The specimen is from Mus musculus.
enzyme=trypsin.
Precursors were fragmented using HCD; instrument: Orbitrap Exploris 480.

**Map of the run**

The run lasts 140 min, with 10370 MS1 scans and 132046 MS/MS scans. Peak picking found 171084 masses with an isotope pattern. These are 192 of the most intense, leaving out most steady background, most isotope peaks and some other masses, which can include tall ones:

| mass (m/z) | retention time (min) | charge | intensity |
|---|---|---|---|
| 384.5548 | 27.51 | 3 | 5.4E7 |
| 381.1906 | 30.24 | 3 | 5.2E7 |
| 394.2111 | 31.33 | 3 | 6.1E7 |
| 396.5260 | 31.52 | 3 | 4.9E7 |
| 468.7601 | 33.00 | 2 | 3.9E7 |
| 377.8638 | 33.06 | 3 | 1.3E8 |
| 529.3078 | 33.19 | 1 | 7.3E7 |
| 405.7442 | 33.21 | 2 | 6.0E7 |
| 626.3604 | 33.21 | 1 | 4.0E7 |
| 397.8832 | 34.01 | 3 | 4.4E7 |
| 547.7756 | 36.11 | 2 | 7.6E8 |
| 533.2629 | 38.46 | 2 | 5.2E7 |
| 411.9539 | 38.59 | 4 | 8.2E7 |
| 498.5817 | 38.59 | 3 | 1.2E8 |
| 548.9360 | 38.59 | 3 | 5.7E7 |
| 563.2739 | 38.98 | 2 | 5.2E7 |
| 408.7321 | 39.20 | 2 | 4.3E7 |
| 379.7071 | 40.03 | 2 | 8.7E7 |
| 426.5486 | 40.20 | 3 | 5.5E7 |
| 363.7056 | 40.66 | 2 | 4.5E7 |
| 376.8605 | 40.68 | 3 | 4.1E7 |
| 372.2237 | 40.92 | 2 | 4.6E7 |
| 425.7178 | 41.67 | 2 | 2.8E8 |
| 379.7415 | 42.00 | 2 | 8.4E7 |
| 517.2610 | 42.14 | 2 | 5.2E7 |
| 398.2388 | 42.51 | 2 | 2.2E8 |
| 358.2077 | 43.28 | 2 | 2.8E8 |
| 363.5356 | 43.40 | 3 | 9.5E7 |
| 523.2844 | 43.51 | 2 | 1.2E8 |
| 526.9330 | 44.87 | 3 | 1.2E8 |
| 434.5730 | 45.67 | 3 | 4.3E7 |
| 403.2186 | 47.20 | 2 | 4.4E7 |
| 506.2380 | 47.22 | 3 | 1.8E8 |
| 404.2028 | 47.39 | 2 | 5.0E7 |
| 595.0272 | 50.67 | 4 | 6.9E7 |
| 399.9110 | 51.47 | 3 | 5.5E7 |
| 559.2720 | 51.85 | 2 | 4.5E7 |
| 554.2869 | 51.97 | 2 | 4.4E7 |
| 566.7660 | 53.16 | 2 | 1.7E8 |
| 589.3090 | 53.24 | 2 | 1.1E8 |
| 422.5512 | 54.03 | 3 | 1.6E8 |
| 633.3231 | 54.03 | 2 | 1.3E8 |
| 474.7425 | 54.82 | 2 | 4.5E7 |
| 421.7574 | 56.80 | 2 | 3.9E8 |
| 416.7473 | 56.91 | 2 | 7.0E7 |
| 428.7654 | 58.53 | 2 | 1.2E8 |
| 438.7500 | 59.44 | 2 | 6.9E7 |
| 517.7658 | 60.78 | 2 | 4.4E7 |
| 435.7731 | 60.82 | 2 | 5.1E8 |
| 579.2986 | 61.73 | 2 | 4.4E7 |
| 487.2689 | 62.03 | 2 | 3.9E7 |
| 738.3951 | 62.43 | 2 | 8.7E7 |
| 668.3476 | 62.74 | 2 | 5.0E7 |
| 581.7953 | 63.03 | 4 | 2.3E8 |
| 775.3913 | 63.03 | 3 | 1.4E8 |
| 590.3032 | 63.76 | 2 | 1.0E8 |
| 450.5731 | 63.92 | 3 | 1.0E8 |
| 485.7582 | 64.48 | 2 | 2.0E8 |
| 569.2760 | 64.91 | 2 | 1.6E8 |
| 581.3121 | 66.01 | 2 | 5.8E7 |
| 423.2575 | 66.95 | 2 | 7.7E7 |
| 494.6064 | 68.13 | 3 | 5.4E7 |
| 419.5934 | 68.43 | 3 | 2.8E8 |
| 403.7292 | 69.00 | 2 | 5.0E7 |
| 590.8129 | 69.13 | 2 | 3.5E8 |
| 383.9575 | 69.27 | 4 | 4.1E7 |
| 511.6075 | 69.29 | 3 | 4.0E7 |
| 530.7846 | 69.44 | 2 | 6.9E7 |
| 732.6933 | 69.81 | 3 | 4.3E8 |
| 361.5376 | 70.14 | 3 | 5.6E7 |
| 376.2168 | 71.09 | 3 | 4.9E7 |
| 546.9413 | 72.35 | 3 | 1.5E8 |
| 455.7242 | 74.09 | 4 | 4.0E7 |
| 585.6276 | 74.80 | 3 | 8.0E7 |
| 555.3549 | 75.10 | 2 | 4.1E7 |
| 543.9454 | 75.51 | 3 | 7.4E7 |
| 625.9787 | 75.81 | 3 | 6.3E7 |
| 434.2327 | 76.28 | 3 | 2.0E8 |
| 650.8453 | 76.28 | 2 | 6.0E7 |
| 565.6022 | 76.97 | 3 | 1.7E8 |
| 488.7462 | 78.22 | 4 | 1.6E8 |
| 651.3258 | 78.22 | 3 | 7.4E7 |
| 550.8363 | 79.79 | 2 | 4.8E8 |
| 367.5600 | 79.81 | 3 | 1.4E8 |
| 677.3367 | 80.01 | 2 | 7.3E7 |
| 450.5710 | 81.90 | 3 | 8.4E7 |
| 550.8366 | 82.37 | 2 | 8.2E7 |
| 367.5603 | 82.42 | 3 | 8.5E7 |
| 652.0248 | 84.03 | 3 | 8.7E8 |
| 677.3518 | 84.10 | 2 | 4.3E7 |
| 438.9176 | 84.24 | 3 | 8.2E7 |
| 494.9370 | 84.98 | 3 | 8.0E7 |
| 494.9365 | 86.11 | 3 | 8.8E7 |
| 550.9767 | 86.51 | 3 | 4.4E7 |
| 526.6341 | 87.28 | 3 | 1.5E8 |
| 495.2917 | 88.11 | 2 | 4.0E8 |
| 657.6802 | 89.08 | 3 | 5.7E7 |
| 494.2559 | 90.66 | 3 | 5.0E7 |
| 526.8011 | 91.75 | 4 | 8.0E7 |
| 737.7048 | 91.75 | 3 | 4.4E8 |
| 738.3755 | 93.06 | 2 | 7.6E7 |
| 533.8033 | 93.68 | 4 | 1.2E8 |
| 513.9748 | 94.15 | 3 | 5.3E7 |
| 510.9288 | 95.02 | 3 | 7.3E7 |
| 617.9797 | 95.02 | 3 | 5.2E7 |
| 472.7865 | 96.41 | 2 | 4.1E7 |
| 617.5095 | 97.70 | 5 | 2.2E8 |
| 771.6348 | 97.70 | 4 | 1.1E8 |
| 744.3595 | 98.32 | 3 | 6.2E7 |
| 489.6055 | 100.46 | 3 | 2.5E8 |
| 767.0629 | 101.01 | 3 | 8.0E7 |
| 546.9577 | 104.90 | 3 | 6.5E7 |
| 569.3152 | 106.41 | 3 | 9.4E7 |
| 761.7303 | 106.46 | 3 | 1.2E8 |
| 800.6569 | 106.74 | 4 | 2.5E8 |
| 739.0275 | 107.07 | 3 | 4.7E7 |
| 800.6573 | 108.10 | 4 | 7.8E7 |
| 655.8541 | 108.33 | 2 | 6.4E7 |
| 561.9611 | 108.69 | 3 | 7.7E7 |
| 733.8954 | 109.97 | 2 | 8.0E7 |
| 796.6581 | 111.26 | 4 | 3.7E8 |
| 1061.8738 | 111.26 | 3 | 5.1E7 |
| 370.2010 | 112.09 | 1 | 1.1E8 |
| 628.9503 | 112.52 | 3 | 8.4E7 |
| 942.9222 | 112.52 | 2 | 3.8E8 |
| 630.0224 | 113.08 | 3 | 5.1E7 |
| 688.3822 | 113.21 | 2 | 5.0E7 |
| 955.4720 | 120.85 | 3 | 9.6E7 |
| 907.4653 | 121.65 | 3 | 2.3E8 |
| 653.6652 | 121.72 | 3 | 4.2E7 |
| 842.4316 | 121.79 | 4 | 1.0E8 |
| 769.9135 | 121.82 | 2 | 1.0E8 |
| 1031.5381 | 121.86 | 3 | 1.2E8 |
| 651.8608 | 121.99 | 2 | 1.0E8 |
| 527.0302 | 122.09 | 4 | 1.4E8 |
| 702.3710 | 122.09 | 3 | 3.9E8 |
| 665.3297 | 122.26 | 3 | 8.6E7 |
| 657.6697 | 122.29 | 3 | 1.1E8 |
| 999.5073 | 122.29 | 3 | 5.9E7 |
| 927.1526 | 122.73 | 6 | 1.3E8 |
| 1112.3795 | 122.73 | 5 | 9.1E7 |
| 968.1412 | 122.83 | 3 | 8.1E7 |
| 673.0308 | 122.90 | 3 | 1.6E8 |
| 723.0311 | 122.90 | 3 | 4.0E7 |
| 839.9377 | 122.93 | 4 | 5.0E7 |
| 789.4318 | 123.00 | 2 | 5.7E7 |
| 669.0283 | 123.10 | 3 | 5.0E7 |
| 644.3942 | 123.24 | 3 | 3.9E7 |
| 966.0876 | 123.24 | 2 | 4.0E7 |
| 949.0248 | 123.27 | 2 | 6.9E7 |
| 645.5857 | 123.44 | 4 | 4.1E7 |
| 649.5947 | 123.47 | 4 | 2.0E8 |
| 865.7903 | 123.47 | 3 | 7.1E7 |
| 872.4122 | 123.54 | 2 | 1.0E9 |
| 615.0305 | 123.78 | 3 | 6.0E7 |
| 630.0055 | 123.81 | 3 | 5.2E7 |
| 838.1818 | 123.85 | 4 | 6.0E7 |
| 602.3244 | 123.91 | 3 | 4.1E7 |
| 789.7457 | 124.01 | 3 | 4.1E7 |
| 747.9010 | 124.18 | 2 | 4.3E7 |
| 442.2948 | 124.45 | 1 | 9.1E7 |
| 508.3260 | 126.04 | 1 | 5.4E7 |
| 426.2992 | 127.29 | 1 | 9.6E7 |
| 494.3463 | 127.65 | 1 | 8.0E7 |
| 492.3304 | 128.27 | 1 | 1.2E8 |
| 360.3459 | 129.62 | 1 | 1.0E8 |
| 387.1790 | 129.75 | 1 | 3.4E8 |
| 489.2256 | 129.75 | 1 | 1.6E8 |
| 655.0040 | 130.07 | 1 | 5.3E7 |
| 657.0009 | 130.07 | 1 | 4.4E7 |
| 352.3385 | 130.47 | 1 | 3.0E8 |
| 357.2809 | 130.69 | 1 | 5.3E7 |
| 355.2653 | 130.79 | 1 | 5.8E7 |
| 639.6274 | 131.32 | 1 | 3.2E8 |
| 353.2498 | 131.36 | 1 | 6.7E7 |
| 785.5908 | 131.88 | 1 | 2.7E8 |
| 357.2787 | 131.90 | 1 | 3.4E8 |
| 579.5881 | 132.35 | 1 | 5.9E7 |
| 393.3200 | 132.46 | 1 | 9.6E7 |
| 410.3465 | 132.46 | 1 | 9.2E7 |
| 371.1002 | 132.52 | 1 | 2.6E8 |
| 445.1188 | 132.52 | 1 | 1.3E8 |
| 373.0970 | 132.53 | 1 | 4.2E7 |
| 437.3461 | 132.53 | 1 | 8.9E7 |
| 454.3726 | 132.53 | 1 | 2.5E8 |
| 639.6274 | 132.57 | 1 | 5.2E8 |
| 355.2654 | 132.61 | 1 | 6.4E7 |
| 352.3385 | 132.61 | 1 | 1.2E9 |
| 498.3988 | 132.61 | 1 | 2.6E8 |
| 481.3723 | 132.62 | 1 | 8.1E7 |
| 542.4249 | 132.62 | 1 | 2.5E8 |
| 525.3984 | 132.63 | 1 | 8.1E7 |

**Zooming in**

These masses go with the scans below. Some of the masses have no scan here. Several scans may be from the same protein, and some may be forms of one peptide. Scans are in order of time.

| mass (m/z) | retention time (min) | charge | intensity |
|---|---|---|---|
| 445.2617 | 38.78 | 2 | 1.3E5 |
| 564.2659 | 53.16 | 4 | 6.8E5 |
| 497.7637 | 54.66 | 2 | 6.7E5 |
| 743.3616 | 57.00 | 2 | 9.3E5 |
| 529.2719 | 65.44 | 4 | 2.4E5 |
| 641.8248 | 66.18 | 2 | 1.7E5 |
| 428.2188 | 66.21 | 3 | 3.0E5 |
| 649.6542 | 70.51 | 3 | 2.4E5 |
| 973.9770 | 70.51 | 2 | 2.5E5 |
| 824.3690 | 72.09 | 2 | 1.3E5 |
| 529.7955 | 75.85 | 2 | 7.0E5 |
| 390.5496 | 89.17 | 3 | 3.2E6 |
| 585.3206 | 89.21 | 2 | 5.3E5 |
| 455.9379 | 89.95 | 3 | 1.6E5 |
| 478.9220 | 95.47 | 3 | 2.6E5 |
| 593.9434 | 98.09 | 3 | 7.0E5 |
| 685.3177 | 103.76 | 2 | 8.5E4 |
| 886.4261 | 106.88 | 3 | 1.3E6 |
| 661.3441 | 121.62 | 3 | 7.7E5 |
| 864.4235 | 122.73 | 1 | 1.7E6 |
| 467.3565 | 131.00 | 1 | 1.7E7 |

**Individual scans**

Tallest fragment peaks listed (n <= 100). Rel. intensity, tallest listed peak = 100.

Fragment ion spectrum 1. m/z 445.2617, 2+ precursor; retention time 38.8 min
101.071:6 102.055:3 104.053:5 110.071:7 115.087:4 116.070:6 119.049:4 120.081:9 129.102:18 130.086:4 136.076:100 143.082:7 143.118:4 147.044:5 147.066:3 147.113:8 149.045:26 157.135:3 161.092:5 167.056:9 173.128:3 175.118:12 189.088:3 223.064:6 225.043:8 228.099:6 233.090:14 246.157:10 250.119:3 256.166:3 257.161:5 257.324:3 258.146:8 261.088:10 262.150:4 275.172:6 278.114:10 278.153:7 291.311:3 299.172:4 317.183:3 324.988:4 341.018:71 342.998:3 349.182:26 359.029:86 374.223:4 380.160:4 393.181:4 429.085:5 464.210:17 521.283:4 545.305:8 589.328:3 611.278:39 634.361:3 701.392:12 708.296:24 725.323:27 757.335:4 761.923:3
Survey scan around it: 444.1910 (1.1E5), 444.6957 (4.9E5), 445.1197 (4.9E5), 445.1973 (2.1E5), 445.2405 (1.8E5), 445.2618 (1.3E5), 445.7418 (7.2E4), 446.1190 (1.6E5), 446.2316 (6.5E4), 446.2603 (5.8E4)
Annotation: [(104.053, "M immonium"), (115.087, "a2"), (129.102, "y1-H2O"), (130.086, "y1-NH3"), (143.082, "b2"), (147.113, "y1"), (256.166, "b3"), (278.153, "y2"), (374.223, "y6++"), (393.181, "y3"), (634.361, "y5")]
Suggested sequence: AALIKDMK
Chance of being right: 90%
From: Heme oxygenase 2 (Hmox2, O70252)
Likely co-fragmented peptide: YNFDSSR, charge 2, m/z 444.70; its peaks: y1 175.118, y2 262.150, b2 278.114, y3 349.182, y4 464.210, y5 611.278, y6 725.323

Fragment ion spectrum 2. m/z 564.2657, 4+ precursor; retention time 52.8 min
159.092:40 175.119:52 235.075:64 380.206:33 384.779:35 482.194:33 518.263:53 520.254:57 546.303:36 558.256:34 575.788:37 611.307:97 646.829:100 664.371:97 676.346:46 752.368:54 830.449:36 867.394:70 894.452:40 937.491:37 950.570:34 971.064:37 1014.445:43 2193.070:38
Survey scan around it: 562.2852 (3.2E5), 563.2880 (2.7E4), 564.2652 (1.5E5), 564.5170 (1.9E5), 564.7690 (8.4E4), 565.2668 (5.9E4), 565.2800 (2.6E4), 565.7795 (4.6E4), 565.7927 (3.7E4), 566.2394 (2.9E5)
Annotation: no ion series assigned
Suggested sequence: not identified

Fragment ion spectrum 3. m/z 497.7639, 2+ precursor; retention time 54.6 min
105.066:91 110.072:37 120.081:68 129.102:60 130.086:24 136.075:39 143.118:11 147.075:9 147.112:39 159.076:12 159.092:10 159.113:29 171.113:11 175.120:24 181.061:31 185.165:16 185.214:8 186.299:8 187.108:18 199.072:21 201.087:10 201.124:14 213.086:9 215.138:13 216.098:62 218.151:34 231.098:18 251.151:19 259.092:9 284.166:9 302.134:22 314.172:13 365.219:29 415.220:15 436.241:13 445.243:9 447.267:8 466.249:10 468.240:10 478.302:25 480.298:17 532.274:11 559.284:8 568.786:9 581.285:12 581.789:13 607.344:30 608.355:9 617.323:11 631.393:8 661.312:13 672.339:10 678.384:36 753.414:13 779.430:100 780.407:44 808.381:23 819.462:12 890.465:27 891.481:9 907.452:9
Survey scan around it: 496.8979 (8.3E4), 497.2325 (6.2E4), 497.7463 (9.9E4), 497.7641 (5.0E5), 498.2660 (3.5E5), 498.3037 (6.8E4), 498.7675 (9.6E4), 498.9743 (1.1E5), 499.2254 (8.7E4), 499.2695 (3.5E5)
Annotation: [(120.081, "F immonium"), (129.102, "y1-H2O"), (130.086, "y1-NH3"), (147.112, "y1"), (199.072, "b2-NH3"), (201.124, "y2-NH3"), (216.098, "b2"), (218.151, "y2"), (302.134, "internal TAE"), (314.172, "internal AEL"), (365.219, "y3"), (415.220, "internal TAEL"), (445.243, "y8-H2O++"), (478.302, "y4"), (607.344, "y5"), (678.384, "y6"), (779.430, "y7"), (890.465, "y8-NH3")]
Suggested sequence: SQTAELFAK
Chance of being right: 99%
From: DnaJ heat shock protein family (Hsp40) member C13 (Dnajc13, D4AFX7)

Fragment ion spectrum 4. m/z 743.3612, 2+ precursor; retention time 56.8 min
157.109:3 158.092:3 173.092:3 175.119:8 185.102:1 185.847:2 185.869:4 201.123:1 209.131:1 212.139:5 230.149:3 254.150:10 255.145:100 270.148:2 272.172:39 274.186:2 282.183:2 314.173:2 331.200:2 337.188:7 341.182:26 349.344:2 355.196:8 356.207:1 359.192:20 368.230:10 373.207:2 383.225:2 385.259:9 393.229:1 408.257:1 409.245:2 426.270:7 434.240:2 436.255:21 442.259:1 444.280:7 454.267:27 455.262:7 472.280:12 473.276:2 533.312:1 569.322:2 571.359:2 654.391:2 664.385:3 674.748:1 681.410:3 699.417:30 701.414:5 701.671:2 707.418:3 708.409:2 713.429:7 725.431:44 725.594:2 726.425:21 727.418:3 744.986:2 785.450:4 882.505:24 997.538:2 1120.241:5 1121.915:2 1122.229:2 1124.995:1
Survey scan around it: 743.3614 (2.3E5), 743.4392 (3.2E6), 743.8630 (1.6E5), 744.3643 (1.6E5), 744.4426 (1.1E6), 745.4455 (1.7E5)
Annotation: [(157.109, "y1-H2O"), (158.092, "y1-NH3"), (175.119, "y1"), (274.186, "y2"), (393.229, "y7++"), (785.450, "y7"), (882.505, "y8"), (997.538, "y9")]
Suggested sequence: ASNSEDPPSVVEVR
Chance of being right: 45%
From: Dipeptidyl peptidase 2 (Dpp7, Q9ET22), if the peptide is right

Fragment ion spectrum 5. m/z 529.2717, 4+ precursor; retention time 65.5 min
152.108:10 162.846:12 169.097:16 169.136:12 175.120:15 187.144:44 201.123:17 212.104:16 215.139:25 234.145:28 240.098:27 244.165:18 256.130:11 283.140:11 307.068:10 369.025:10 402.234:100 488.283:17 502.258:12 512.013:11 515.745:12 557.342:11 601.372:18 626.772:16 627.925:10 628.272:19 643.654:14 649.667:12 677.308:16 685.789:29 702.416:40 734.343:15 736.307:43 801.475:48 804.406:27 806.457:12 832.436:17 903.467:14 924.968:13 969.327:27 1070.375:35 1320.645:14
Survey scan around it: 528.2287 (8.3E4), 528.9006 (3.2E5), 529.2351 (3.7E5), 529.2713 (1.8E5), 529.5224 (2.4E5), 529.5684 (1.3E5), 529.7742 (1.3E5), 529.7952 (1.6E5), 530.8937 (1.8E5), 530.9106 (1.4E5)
Annotation: [(169.097, "b2"), (244.165, "y2"), (557.342, "y5"), (832.436, "y14++"), (924.968, "y16++")]
Suggested sequence: APPNATLEHFYQTSGKQPK
Chance of being right: 90%
From: Ceramide synthase 2 (Cers2, Q924Z4)

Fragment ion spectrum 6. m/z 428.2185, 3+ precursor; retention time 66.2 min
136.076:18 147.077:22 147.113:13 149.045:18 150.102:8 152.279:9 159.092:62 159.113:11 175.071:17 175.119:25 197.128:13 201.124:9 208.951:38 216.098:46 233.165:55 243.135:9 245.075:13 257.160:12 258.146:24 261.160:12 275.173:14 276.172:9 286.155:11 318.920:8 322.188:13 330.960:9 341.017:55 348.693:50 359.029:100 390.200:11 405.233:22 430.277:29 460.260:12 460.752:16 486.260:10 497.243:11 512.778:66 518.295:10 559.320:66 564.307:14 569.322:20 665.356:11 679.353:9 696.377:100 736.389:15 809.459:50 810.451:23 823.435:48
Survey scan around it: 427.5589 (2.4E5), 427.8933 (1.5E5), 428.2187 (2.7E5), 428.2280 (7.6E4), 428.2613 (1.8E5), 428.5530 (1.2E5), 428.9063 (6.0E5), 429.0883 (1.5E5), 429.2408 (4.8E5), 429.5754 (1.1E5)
Annotation: [(147.077, "a2"), (147.113, "y1"), (159.092, "W immonium"), (175.071, "b2"), (257.160, "y2-H2O"), (258.146, "y2-NH3"), (275.173, "y2"), (390.200, "y3"), (518.295, "y4"), (665.356, "y5"), (736.389, "y6"), (823.435, "y7")]
Suggested sequence: SSVWSAFKDQK
Chance of being right: 99%
From: DnaJ heat shock protein family (Hsp40) member C13 (Dnajc13, D4AFX7)
Likely co-fragmented peptide: FLSQIHEAALR, charge 3, m/z 428.91; its peaks: y1 175.119, b2 261.160, y4 430.277, y5 559.320, y6 696.377, y7 809.459

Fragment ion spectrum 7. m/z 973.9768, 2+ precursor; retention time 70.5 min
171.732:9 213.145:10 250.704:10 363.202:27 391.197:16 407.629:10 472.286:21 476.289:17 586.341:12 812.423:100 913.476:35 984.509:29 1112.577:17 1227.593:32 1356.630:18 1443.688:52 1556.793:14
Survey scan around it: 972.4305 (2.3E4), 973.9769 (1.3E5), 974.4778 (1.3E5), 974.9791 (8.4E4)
Annotation: [(363.202, "a4"), (391.197, "b4"), (472.286, "y4"), (586.341, "y5"), (812.423, "y7"), (913.476, "y8"), (984.509, "y9"), (1112.577, "y10"), (1227.593, "y11"), (1356.630, "y12"), (1443.688, "y13")]
Suggested sequence: LGGYLSEDQATPENPTVR
Chance of being right: 99%
From: DnaJ heat shock protein family (Hsp40) member C13 (Dnajc13, D4AFX7)

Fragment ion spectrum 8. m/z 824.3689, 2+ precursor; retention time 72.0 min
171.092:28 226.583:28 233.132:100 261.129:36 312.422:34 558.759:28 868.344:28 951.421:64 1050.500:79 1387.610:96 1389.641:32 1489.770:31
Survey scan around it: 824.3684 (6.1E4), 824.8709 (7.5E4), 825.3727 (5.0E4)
Annotation: [(233.132, "a2"), (261.129, "b2"), (951.421, "y8"), (1050.500, "y9"), (1387.610, "y12")]
Suggested sequence: M[+15.9949]ISSYVGENAEFER
Chance of being right: 60%
From: Succinyl-CoA:3-ketoacid coenzyme A transferase 1, mitochondrial (Oxct1, Q9D0K2), if the peptide is right

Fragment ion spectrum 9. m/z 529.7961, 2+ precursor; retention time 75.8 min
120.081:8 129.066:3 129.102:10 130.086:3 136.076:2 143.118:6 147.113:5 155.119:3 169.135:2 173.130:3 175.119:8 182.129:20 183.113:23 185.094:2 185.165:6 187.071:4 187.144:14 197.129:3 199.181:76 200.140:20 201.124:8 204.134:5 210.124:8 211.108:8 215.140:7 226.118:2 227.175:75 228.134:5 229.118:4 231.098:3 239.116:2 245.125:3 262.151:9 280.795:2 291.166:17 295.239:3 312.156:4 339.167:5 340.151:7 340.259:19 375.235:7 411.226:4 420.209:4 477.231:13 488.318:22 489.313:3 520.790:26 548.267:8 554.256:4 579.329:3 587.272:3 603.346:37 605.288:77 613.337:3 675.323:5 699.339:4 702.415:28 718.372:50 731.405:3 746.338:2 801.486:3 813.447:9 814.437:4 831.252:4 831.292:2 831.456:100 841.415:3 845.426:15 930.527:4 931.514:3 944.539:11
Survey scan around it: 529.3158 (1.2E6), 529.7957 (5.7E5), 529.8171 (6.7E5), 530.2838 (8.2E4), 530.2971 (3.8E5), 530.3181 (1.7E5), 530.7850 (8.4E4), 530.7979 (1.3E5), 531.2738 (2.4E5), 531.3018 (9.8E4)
Annotation: [(175.119, "y1"), (200.140, "a2"), (210.124, "b2-H2O"), (211.108, "b2-NH3"), (228.134, "b2"), (245.125, "y2-NH3"), (262.151, "y2"), (339.167, "b3-H2O"), (340.151, "b3-NH3"), (375.235, "y3"), (488.318, "y4"), (520.790, "parent-H2O++"), (603.346, "y5"), (702.415, "y6"), (813.447, "y7-H2O"), (814.437, "y7-NH3"), (831.456, "y7"), (930.527, "y8")]
Suggested sequence: QVEVDLLSR
Chance of being right: 99%
From: Ceramide synthase 2 (Cers2, Q924Z4)

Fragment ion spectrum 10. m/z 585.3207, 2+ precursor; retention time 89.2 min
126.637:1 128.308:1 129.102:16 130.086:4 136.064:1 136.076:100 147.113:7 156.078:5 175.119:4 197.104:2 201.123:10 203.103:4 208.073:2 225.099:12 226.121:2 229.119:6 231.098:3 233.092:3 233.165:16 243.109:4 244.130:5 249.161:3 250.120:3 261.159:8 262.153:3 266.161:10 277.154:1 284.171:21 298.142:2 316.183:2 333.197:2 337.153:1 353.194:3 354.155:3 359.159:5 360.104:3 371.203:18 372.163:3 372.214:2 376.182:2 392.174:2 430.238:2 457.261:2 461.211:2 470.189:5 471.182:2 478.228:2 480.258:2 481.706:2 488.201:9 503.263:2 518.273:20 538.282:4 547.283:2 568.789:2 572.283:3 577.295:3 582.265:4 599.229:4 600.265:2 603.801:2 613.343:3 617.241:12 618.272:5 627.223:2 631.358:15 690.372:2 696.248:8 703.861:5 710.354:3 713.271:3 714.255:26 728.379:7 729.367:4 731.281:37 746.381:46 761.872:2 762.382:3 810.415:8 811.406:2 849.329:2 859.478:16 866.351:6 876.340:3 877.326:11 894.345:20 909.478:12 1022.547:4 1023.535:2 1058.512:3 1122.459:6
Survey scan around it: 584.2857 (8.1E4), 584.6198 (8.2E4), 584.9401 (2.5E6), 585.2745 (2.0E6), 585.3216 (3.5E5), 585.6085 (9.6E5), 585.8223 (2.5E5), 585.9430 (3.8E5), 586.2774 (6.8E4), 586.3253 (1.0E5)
Annotation: [(129.102, "y1-H2O"), (130.086, "y1-NH3"), (147.113, "y1"), (233.165, "a2"), (261.159, "b2"), (333.197, "y2"), (353.194, "y5-H2O++"), (480.258, "y3"), (503.263, "b8-H2O++"), (690.372, "b6"), (810.415, "y6"), (909.478, "y7"), (1022.547, "y8"), (1023.535, "b8")]
Suggested sequence: FLVSDKFWK
Chance of being right: 90%
From: Dipeptidyl peptidase 2 (Dpp7, Q9ET22)
Likely co-fragmented peptide: KDDEENYLDLFSHK, charge 3, m/z 584.94; its peaks: b2 244.130, y2 284.171, y3 371.203, b4 488.201, y4 518.273, b5 617.241, y5 631.358, b6 731.281, y6 746.381, b7 894.345, b9 1122.459

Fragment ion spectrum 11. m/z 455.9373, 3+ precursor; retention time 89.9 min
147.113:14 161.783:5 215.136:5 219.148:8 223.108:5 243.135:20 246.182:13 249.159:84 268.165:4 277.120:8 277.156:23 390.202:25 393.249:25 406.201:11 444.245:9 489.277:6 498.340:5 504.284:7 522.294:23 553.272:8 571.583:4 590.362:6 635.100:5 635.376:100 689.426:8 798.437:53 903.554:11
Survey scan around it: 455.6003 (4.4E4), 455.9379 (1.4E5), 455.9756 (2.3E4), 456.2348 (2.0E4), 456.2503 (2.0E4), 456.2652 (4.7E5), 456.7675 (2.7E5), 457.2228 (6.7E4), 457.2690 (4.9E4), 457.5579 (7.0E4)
Annotation: [(147.113, "y1"), (246.182, "y2"), (689.426, "y6"), (903.554, "y8")]
Suggested sequence: VSYLTLVTDKVK
Chance of being right: 90%
From: Autophagy protein 5 (Atg5, Q99J83)
Likely co-fragmented peptide: LYIEFVK, charge 2, m/z 456.27; its peaks: b2 277.156, y3 393.249, y4 522.294, y5 635.376, y6 798.437

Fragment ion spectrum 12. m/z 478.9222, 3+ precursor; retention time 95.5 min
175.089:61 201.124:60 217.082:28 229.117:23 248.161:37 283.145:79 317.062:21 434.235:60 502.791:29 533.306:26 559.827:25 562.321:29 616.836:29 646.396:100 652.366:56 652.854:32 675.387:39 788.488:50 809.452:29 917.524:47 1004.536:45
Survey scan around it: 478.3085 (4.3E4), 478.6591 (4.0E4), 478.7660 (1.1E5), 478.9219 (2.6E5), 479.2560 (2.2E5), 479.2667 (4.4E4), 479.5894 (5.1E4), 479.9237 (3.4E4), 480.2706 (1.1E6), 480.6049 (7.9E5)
Annotation: [(175.089, "a2"), (248.161, "y2"), (502.791, "y9++"), (562.321, "y5"), (616.836, "y11++"), (652.366, "y12++"), (788.488, "y7"), (917.524, "y8")]
Suggested sequence: MADLSELLKEGTK
Chance of being right: 99%
From: Heme oxygenase 2 (Hmox2, O70252)

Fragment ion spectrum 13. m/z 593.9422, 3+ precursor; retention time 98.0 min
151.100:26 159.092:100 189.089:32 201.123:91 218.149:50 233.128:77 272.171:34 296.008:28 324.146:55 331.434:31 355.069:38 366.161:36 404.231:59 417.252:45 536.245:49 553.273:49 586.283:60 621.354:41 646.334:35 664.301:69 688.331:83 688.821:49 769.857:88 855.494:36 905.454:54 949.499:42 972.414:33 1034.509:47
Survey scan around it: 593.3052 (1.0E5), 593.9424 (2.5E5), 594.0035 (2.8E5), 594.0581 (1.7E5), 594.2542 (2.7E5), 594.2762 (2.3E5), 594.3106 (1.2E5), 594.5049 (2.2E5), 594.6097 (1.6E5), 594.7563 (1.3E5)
Annotation: [(159.092, "W immonium"), (201.123, "y2-NH3"), (218.149, "y2"), (404.231, "y3"), (586.283, "y9++"), (688.331, "y11++"), (769.857, "y12++"), (905.454, "y7"), (1034.509, "y8")]
Suggested sequence: SGPYGFHEMQELWAK
Chance of being right: 99%
From: DnaJ heat shock protein family (Hsp40) member C13 (Dnajc13, D4AFX7)

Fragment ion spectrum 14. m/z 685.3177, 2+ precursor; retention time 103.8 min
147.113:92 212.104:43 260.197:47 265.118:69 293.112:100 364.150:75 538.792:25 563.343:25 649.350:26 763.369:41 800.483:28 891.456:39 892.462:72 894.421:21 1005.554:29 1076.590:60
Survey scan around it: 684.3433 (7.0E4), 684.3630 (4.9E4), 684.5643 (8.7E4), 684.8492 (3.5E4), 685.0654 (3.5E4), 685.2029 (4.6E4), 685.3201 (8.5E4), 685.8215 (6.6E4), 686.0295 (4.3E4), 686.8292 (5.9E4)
Annotation: no ion series assigned
Suggested sequence: unidentified

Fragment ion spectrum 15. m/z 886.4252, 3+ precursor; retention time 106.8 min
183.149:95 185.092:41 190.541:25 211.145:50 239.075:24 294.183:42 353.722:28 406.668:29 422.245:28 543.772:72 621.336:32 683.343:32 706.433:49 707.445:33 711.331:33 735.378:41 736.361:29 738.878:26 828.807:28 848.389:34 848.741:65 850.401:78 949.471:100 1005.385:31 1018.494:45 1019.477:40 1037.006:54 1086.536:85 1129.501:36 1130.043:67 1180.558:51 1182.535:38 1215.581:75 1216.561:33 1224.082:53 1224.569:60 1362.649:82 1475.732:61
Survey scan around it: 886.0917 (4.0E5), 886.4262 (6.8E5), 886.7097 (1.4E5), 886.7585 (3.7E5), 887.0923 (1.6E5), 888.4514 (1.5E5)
Annotation: [(183.149, "a2"), (185.092, "internal PS"), (211.145, "b2"), (294.183, "y2"), (422.245, "y3"), (543.772, "y9++"), (621.336, "y5"), (735.378, "y6"), (850.401, "y7"), (949.471, "y8"), (1019.477, "b10"), (1037.006, "y17++"), (1086.536, "y9"), (1130.043, "y19++"), (1180.558, "y20++"), (1182.535, "b11"), (1215.581, "y10"), (1224.082, "y21++"), (1362.649, "y11"), (1475.732, "y12")]
Suggested sequence: LPSTGEGTQ[+0.9840]FYLFEHVDNAQQFK
Chance of being right: 80%
Not ruled out: LPSTGEGTQFYLFEHVDNAQQFK picked at isotope +1, 10%
From: Heme oxygenase 2 (Hmox2, O70252)

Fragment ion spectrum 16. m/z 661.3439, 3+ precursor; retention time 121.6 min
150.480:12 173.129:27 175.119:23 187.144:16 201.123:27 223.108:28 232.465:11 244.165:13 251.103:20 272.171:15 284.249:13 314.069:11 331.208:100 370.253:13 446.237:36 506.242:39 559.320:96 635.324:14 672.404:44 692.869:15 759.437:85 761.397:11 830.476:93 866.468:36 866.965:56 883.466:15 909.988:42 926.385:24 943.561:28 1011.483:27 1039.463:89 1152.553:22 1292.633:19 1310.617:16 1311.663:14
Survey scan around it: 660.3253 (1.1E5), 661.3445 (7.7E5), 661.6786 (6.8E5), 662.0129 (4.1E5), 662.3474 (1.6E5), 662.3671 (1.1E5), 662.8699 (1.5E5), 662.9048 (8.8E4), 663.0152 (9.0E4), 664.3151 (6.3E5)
Annotation: [(173.129, "internal SL-CO"), (175.119, "y1"), (201.123, "internal SL"), (223.108, "a2"), (251.103, "b2"), (331.208, "y3"), (446.237, "y4"), (559.320, "y5"), (672.404, "y6"), (759.437, "y7"), (830.476, "y8"), (866.468, "y16++"), (866.965, "y16++ isotope"), (909.988, "y17++"), (926.385, "b8"), (943.561, "y9"), (1039.463, "b9"), (1152.553, "b10"), (1310.617, "b12")]
Suggested sequence: YSSTERDSLLASLLDGVR
Chance of being right: 99%
From: DnaJ heat shock protein family (Hsp40) member C13 (Dnajc13, D4AFX7)

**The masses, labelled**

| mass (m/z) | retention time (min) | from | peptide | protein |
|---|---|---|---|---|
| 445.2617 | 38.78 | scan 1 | AALIKDMK | Hmox2 |
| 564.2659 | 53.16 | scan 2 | unassigned | - |
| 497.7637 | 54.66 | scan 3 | SQTAELFAK | Dnajc13 |
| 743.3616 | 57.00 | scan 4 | ASNSEDPPSVVEVR (only a guess) | Dpp7, if the peptide is right |
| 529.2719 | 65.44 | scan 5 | APPNATLEHFYQTSGKQPK | Cers2 |
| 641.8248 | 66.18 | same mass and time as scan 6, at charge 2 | SSVWSAFKDQK | Dnajc13 |
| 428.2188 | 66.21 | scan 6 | SSVWSAFKDQK | Dnajc13 |
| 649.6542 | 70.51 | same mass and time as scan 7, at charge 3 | LGGYLSEDQATPENPTVR | Dnajc13 |
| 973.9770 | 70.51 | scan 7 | LGGYLSEDQATPENPTVR | Dnajc13 |
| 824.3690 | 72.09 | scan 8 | M[+15.9949]ISSYVGENAEFER (uncertain) | Oxct1, if the peptide is right |
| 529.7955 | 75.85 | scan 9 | QVEVDLLSR | Cers2 |
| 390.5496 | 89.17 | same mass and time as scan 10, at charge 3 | FLVSDKFWK | Dpp7 |
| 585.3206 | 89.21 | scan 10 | FLVSDKFWK | Dpp7 |
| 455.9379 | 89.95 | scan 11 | VSYLTLVTDKVK | Atg5 |
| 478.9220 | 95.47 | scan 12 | MADLSELLKEGTK | Hmox2 |
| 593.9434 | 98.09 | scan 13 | SGPYGFHEMQELWAK | Dnajc13 |
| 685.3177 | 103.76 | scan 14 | unassigned | - |
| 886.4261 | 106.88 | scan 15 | LPSTGEGTQ[+0.9840]FYLFEHVDNAQQFK (uncertain) | Hmox2 |
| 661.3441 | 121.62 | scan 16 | YSSTERDSLLASLLDGVR | Dnajc13 |
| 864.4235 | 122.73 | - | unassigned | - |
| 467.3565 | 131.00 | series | likely an ethoxylated polymer, one of a series 44.026 Da apart in neutral mass | - |

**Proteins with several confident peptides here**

- Scans 1, 12 and 15: 3 peptides of Heme oxygenase 2 (Hmox2, O70252). These scans cover residues 29-41, 106-113 and 176-198 of its 315 residues.
- Scans 3, 6, 7, 13 and 16: 5 peptides of DnaJ heat shock protein family (Hsp40) member C13 (Dnajc13, D4AFX7). These scans cover residues 306-323, 991-1005, 1594-1611, 1878-1886 and 2188-2198 of its 2248 residues.
- Scans 5 and 9: 2 peptides of Ceramide synthase 2 (Cers2, Q924Z4). These scans cover residues 78-105 of its 380 residues.